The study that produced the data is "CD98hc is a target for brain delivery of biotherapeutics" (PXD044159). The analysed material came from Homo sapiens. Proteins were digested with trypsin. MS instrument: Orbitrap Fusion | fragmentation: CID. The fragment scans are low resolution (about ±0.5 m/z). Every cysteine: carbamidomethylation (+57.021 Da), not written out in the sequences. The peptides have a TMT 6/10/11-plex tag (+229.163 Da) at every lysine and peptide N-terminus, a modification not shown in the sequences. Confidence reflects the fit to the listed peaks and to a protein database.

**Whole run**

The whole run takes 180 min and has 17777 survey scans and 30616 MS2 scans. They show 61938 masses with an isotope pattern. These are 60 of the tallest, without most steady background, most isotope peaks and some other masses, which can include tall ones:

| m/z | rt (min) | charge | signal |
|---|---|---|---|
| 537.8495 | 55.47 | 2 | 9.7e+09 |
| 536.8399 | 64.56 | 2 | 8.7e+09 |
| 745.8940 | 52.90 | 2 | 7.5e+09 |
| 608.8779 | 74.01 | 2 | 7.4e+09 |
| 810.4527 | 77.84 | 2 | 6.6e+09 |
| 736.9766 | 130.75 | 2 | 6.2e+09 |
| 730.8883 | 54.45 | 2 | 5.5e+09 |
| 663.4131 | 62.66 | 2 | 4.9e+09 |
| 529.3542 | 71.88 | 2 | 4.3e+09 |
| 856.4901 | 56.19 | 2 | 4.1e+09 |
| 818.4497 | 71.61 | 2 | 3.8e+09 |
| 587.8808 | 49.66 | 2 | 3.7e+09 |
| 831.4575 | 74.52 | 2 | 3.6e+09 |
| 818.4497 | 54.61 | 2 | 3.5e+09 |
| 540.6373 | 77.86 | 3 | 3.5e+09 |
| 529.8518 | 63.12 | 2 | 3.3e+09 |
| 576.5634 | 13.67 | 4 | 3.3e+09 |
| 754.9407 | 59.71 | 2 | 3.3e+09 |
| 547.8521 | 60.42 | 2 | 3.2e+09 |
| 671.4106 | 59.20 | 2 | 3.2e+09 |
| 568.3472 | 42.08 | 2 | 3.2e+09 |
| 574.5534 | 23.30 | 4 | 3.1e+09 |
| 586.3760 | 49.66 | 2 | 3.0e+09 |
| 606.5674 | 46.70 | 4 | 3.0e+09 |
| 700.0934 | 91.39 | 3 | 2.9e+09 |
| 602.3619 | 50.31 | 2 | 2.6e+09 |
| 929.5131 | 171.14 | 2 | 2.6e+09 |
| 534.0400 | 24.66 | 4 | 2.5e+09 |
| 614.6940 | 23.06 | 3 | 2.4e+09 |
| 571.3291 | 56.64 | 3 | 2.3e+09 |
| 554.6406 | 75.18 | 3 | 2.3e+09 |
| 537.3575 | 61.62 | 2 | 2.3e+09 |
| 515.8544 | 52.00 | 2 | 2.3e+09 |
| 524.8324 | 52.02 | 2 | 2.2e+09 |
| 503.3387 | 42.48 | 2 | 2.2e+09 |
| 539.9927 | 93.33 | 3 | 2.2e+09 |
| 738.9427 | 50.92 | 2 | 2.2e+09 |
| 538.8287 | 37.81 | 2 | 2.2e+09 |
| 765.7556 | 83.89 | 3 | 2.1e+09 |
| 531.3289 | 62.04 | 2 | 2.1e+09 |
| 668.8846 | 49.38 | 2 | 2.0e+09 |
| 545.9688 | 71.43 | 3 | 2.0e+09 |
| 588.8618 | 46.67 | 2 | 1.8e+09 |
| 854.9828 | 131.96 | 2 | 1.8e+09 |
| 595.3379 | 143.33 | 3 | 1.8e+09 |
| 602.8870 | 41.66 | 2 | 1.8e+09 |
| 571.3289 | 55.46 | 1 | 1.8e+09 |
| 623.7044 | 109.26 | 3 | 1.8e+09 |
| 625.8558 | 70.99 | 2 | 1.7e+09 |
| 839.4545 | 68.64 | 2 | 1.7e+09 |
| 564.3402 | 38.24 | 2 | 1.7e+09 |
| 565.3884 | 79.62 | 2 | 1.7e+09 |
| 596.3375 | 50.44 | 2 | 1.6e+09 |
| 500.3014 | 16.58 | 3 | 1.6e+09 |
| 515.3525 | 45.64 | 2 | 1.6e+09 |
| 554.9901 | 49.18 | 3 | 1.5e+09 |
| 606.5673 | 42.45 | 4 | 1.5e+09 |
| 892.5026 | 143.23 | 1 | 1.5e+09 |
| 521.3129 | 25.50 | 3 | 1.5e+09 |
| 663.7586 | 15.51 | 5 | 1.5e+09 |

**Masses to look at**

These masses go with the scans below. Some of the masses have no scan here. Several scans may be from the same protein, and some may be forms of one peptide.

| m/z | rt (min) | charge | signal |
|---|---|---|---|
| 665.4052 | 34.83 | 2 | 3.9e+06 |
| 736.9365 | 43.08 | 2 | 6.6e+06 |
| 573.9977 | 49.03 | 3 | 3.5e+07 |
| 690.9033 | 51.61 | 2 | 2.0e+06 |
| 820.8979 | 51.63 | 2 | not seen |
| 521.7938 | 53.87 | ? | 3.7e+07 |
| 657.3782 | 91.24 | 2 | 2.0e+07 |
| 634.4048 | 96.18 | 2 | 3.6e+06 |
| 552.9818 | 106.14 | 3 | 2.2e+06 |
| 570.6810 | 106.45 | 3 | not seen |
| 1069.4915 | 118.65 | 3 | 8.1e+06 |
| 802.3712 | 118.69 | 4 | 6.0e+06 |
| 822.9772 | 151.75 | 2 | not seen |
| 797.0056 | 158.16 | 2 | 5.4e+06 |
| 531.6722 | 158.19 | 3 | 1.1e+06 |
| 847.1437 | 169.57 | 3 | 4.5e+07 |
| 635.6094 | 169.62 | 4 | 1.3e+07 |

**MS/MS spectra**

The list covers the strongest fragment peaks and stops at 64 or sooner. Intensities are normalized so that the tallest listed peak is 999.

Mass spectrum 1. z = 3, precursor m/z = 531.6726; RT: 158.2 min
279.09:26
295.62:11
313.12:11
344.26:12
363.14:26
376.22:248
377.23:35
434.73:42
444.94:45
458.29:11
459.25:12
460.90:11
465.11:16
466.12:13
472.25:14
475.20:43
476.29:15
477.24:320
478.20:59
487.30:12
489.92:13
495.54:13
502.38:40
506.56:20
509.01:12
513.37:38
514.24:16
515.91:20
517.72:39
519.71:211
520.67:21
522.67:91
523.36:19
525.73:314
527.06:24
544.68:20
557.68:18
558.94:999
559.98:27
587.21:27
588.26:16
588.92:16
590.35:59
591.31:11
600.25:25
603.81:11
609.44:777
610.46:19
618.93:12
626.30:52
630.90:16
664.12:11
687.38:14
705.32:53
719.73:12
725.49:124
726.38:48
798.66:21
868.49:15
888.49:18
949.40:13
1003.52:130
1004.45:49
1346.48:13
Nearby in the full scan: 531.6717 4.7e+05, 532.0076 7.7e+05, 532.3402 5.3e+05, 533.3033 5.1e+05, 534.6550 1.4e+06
Putative peptide: GIILVYDITK - 0.99
From: Ras-related protein Rab-12 (RAB12, Q6IQ22)
Labelled peaks: y1 +K at 376.22 | y2 +T at 477.24 | y3 +I at 590.35 | y4 +D at 705.32 | y5 2+ +Y at 434.73 | b3 +GII at 513.37 | b4 +L at 626.30 | b5 +V at 725.49 | b5 2+ at 363.14 | b6 +Y at 888.49 | b6 2+ at 444.94 | b7 +D at 1003.52 | b7 2+ at 502.38 | b8 2+ +I at 558.94 | b9 2+ +T at 609.44 | y6-H2O 2+ at 475.20 | b9-H2O 2+ at 600.25 | precursor-H2O 3+ at 525.73 | y1 isotope at 377.23 | y2 isotope at 478.20 | b3 isotope at 514.24 | y3 isotope at 591.31 | b5 isotope at 726.38 | b7 isotope at 1004.45

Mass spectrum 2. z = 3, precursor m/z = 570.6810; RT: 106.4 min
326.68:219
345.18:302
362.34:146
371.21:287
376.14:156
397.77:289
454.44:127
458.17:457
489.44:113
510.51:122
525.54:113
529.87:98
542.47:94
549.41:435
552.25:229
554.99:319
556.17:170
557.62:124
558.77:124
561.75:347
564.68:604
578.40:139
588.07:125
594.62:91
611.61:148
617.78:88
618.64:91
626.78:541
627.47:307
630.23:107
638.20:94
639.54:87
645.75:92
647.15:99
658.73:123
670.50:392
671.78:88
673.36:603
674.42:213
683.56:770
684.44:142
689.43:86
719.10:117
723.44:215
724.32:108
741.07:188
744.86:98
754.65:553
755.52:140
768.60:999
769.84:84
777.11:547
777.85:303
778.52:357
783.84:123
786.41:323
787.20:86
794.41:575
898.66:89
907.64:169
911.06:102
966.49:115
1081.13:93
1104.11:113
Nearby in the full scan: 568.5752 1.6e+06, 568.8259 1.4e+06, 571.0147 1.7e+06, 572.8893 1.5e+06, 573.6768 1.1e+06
Putative peptide: DLPPAALLYRPVR - 0.99
From: Constitutive coactivator of PPAR-gamma-like protein 1 (FAM120A, Q9NZB2)
Labelled peaks: y3 +PVR at 371.21 | y9 2+ at 529.87 | y10 2+ +P at 578.40 | y11 2+ +P at 626.78 | y12 2+ +L at 683.56 | b1 +D at 345.18 | b2 +L at 458.17 | b5 +PPA at 723.44 | b6 +A at 794.41 | b6 2+ at 397.77 | b7 +L at 907.64 | b7 2+ at 454.44 | b10 2+ +LYR at 670.50 | b11 2+ +P at 719.10 | b12 2+ +V at 768.60 | y5-NH3 at 673.36 | precursor-H2O 3+ at 564.68 | y5-NH3 isotope at 674.42 | b5 isotope at 724.32

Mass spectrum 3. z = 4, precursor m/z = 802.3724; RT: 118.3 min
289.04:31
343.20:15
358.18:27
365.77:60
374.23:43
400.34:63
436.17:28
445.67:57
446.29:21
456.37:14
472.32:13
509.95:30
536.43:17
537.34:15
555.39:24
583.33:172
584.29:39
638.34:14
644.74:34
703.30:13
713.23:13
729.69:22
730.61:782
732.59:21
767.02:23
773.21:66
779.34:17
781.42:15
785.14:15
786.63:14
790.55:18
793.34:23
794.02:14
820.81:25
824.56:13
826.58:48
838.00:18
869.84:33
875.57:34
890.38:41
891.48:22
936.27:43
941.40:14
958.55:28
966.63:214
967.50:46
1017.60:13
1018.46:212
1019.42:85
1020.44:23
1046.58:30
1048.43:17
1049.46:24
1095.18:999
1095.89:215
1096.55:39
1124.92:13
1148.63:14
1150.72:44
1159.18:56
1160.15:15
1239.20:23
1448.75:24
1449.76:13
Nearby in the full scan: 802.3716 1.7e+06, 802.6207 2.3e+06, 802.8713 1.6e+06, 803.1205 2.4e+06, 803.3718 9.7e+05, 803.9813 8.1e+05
Putative peptide: GAPQFCQPCPCPLPHLANFAESCYR - 0.90
From: Laminin subunit alpha-4 (LAMA4, Q16363)
Labelled peaks: y16 2+ at 966.63 | y18 2+ +PC at 1095.18 | y18 3+ at 730.61 | y19 2+ +Q at 1159.18 | y20 2+ +C at 1239.20 | b2 +GA at 358.18 | b4 +PQ at 583.33 | b6 +FC at 890.38 | b7 +Q at 1018.46 | b4 isotope at 584.29 | b6 isotope at 891.48 | b7 isotope at 1019.42

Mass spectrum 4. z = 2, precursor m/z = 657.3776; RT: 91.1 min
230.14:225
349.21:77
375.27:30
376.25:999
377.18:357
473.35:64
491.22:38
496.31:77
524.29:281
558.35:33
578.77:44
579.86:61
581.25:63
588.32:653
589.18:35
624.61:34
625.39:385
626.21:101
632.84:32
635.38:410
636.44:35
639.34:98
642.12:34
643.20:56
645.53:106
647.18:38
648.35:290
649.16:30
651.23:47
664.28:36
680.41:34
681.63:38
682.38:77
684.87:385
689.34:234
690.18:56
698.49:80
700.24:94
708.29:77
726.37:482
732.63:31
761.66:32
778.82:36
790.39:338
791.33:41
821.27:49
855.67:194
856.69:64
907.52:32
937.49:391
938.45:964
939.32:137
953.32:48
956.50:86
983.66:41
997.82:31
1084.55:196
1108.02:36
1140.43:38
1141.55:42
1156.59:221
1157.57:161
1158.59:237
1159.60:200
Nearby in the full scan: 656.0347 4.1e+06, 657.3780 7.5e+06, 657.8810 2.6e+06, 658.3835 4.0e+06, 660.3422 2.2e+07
Putative peptide: FFTTPDK - 0.99
From: Fibroleukin (FGL2, Q14314)
Labelled peaks: y1 +K at 376.25 | y2 +D at 491.22 | y3 +P at 588.32 | y4 +T at 689.34 | y5 +T at 790.39 | y6 +F at 937.49 | b2 +FF at 524.29 | b3 +T at 625.39 | b4 +T at 726.37 | b6 +PD at 938.45 | y2-H2O at 473.35 | b4-H2O at 708.29 | a1 at 349.21 | a2 at 496.31 | precursor-H2O 2+ at 648.35 | y3 isotope at 589.18 | b3 isotope at 626.21 | y4 isotope at 690.18 | y5 isotope at 791.33 | b6 isotope at 939.32

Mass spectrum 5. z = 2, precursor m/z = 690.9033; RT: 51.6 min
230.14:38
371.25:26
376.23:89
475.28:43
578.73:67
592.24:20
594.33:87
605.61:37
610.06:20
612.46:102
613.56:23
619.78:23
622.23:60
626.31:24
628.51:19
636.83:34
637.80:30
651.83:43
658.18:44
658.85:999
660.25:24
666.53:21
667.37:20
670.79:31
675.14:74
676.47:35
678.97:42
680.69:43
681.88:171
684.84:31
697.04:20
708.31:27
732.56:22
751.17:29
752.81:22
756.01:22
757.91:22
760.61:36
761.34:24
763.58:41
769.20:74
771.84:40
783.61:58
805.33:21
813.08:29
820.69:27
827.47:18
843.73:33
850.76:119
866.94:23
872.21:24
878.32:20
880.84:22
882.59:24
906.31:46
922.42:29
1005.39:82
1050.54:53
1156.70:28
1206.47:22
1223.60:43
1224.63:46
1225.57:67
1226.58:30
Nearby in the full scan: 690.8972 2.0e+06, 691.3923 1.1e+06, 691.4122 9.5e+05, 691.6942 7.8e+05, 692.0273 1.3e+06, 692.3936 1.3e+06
Putative peptide: TQYFHVK - 0.99
From: Myeloid cell nuclear differentiation antigen (MNDA, P41218)
Labelled peaks: y1 +K at 376.23 | y2 +V at 475.28 | y3 +H at 612.46 | y5 +YF at 922.42 | y6 +Q at 1050.54 | b3 +TQY at 622.23 | b4 +F at 769.20 | b5 +H at 906.31 | b6 +V at 1005.39 | b4-H2O at 751.17 | a3 or y3-H2O at 594.33 | precursor-H2O 2+ at 681.88 | y3 isotope at 613.56

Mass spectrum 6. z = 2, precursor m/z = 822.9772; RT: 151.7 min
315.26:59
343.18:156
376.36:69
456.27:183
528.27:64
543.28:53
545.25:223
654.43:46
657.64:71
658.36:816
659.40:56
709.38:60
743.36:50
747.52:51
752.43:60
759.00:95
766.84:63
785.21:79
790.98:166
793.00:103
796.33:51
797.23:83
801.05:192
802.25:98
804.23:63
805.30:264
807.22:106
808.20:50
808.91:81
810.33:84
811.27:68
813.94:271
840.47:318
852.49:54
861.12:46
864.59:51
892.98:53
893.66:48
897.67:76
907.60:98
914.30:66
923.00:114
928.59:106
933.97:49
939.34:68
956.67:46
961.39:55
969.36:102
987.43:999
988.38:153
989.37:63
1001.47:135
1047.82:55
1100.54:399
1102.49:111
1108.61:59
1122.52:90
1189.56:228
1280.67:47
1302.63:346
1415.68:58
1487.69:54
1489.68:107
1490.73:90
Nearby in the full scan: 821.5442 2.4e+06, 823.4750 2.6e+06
Putative peptide: LLSDFPVVPTATR - 0.99
From: Sushi, von Willebrand factor type A, EGF and pentraxin domain-containing protein 1 (SVEP1, Q4LDE5)
Labelled peaks: y5 at 545.25 | y7 +VV at 743.36 | y8 +P at 840.47 | y9 +F at 987.43 | y10 +D at 1102.49 | y11 +S at 1189.56 | y12 +L at 1302.63 | b1 +L at 343.18 | b2 +L at 456.27 | b3 +S at 543.28 | b4 +D at 658.36 | b5 +F at 805.30 | b7 +PV at 1001.47 | b8 +V at 1100.54 | y5-NH3 at 528.27 | b10-H2O at 1280.67 | a1 at 315.26 | precursor-H2O 2+ at 813.94 | b4 isotope at 659.40 | y9 isotope at 988.38

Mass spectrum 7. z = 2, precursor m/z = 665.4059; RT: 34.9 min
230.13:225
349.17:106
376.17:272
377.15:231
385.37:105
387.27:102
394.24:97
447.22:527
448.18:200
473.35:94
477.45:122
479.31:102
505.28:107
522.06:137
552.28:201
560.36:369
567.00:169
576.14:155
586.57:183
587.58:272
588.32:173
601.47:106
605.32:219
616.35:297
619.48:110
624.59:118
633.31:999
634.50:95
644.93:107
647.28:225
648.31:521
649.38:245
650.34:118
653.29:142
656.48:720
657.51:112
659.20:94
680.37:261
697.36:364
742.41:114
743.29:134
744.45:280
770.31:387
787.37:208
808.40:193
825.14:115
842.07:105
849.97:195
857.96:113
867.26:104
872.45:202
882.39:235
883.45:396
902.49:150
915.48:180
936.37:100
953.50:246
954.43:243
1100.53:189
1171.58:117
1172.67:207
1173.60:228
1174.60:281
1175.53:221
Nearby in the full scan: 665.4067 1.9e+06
Putative peptide: FAGQHIAK - 0.99
From: Filamin-A (FLNA, P21333)
Labelled peaks: y1 +K at 376.17 | y2 +A at 447.22 | y3 +I at 560.36 | y4 +H at 697.36 | y6 +GQ at 882.39 | y7 +A at 953.50 | b1 +F at 377.15 | b2 +A at 448.18 | b3 +G at 505.28 | b4 +Q at 633.31 | b5 +H at 770.31 | b6 +I at 883.45 | y4-NH3 at 680.37 | y5-NH3 at 808.40 | a1 at 349.17 | a4 at 605.32 | b7-H2O or y7-NH3 at 936.37 | precursor-H2O 2+ at 656.48 | b4 isotope at 634.50

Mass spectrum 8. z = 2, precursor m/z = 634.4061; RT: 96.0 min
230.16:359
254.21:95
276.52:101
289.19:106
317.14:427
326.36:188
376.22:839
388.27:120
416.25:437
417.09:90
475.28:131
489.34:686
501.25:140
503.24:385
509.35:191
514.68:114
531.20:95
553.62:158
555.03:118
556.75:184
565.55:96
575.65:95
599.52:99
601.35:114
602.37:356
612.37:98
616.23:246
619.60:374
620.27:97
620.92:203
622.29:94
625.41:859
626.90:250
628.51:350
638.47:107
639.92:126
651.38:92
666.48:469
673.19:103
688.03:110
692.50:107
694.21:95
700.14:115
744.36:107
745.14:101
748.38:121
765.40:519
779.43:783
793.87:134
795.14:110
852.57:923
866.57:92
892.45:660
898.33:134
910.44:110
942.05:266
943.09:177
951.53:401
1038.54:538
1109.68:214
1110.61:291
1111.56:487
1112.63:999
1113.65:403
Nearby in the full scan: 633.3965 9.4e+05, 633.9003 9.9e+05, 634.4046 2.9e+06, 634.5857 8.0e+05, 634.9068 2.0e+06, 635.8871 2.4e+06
Putative peptide: SVSYLLK - 0.99
From: Filamin-A (FLNA, P21333)
Labelled peaks: y1 +K at 376.22 | y2 +L at 489.34 | y3 +L at 602.37 | y4 +Y at 765.40 | y5 +S at 852.57 | y6 +V at 951.53 | b1 +S at 317.14 | b2 +V at 416.25 | b3 +S at 503.24 | b5 +YL at 779.43 | b6 +L at 892.45 | y4-NH3 at 748.38 | a1 at 289.19 | a2 at 388.27 | a3 at 475.28 | precursor-H2O 2+ at 625.41 | b2 isotope at 417.09

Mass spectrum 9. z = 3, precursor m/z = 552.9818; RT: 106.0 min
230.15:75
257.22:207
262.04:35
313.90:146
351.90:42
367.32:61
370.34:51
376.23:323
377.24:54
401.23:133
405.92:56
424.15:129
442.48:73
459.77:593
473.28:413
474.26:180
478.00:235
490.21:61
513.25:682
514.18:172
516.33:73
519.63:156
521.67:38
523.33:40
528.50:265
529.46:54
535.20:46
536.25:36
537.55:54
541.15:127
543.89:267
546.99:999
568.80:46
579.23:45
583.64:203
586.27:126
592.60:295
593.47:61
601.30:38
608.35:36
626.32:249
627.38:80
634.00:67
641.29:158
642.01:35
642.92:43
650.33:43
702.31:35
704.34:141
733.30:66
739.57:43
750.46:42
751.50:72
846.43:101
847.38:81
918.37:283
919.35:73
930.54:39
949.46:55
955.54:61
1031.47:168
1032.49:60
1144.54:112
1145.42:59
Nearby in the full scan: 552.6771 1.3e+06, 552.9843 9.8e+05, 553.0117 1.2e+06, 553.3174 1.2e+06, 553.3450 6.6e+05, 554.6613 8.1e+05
Putative peptide: WGEM[+15.9949]PPLQPK - 0.70
From: TATA-box binding protein associated factor 11 like protein 2 (TAF11L2, A6NLC8) (or a close relative), if the peptide is right
Labelled peaks: y1 +K at 376.23 | y3 +QP at 601.30 | y7 2+ at 528.50 | b5 at 846.43 | b5 2+ at 424.15 | b9 2+ at 641.29 | y2 or b2 at 473.28 | y8 2+ or b8 2+ at 592.60 | precursor-H2O 3+ at 546.99 | y1 isotope at 377.24

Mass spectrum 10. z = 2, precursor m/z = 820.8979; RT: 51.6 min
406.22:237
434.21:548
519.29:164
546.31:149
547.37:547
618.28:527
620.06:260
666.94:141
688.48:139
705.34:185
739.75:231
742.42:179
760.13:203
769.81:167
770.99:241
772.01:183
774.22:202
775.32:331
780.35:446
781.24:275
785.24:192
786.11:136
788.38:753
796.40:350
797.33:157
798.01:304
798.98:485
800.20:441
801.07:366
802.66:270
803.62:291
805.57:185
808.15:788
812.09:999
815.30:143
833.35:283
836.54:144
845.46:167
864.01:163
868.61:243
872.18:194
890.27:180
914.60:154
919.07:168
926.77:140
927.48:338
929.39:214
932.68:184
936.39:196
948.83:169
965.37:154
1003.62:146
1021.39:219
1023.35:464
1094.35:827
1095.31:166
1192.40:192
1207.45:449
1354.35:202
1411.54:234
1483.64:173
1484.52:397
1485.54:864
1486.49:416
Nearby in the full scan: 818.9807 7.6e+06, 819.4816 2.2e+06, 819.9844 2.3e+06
Putative peptide: GFIASQGMGNGCGR - 0.99
From: TRIO and F-actin-binding protein (TRIOBP, Q9H2D6)
Labelled peaks: y6 at 620.06 | y8 +GM at 808.15 | y9 +Q at 936.39 | y10 +S at 1023.35 | y11 +A at 1094.35 | y12 +I at 1207.45 | b2 +GF at 434.21 | b3 +I at 547.37 | b4 +A at 618.28 | b5 +S at 705.34 | b6 +Q at 833.35 | b7 +G at 890.27 | b8 +M at 1021.39 | b10 +GN at 1192.40 | b6-H2O at 815.30 | a2 at 406.22 | a3 at 519.29 | precursor-H2O 2+ at 812.09 | y11 isotope at 1095.31

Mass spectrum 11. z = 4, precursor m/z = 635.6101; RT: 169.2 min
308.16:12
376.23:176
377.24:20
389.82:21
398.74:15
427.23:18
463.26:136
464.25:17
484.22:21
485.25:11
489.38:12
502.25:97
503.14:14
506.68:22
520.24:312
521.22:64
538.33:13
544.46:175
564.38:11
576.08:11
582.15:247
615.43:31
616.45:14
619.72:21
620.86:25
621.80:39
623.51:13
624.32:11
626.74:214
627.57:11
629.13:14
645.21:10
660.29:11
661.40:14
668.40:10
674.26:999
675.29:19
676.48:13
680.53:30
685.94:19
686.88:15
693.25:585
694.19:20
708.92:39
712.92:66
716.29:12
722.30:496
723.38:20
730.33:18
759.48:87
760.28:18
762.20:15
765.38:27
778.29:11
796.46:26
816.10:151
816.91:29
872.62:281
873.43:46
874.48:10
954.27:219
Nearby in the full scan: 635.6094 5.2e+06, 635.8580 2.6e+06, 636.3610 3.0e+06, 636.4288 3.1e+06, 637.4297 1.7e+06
Putative peptide: RPELTETADQFILYLGSK - 0.99
From: Laminin subunit alpha-4 (LAMA4, Q16363)
Labelled peaks: y1 +K at 376.23 | y2 +S at 463.26 | y3 +G at 520.24 | y5 +YL at 796.46 | b9 2+ at 621.80 | b11 2+ +QF at 759.48 | b12 2+ +I at 816.10 | b13 2+ +L at 872.62 | b14 2+ +Y at 954.27 | y3-H2O at 502.25 | y4-H2O at 615.43 | y1 isotope at 377.24 | y2 isotope at 464.25 | y3-H2O isotope at 503.14 | y3 isotope at 521.22 | y4-H2O isotope at 616.45

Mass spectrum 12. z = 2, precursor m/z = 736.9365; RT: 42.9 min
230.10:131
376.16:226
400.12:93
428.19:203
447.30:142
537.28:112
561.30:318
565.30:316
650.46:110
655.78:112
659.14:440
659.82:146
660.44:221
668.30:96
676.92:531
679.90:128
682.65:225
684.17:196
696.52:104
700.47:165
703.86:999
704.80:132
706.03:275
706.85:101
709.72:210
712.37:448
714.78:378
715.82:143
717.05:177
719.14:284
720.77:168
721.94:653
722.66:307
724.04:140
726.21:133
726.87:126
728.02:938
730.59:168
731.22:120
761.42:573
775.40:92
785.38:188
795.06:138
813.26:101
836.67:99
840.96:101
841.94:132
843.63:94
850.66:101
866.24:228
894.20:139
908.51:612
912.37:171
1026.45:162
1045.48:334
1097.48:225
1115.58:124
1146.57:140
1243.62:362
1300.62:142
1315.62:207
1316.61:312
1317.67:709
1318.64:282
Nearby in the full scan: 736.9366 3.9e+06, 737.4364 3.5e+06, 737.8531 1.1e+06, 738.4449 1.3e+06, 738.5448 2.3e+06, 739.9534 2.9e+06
Putative peptide: PTHFTVNAK - 0.99
From: Filamin-A (FLNA, P21333)
Labelled peaks: y1 +K at 376.16 | y2 +A at 447.30 | y3 +N at 561.30 | y4 +V at 660.44 | y5 +T at 761.42 | y6 +F at 908.51 | y7 +H at 1045.48 | y8 +T at 1146.57 | b2 +PT at 428.19 | b3 +H at 565.30 | b4 +F at 712.37 | b5 +T at 813.26 | b6 +V at 912.37 | b7 +N at 1026.45 | b8 +A at 1097.48 | a3 at 537.28 | a5 at 785.38 | precursor-H2O 2+ at 728.02

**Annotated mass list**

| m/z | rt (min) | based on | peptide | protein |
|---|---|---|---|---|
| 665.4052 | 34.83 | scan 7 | FAGQHIAK | FLNA |
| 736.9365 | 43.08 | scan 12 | PTHFTVNAK | FLNA |
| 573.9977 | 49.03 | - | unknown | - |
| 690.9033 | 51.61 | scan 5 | TQYFHVK | MNDA |
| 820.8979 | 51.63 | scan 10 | GFIASQGMGNGCGR | TRIOBP |
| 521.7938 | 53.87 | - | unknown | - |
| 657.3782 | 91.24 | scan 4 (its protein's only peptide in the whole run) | FFTTPDK | FGL2 (rests on one peptide) |
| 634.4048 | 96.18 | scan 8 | SVSYLLK | FLNA |
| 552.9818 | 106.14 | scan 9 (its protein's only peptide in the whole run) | WGEM[+15.9949]PPLQPK (uncertain) | TAF11L2 (or a close relative), if the peptide is right (rests on one peptide) |
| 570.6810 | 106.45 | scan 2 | DLPPAALLYRPVR | FAM120A |
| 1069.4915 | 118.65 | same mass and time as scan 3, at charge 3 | GAPQFCQPCPCPLPHLANFAESCYR | LAMA4 |
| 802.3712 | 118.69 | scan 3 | GAPQFCQPCPCPLPHLANFAESCYR | LAMA4 |
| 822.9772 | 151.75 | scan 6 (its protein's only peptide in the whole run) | LLSDFPVVPTATR | SVEP1 (rests on one peptide) |
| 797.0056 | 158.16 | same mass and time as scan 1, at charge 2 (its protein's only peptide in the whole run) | GIILVYDITK | RAB12 (rests on one peptide) |
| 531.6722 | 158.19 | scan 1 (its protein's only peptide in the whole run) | GIILVYDITK | RAB12 (rests on one peptide) |
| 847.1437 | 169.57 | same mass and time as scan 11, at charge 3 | RPELTETADQFILYLGSK | LAMA4 |
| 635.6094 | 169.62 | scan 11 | RPELTETADQFILYLGSK | LAMA4 |

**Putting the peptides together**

- Scans 3 and 11: 2 peptides of Laminin subunit alpha-4 (LAMA4, Q16363). These scans cover residues 124-148 and 871-888 of its 1823 residues.
- Scans 7, 8 and 12: 3 peptides of Filamin-A (FLNA, P21333). These scans cover residues 360-367, 892-900 and 2615-2621 of its 2647 residues.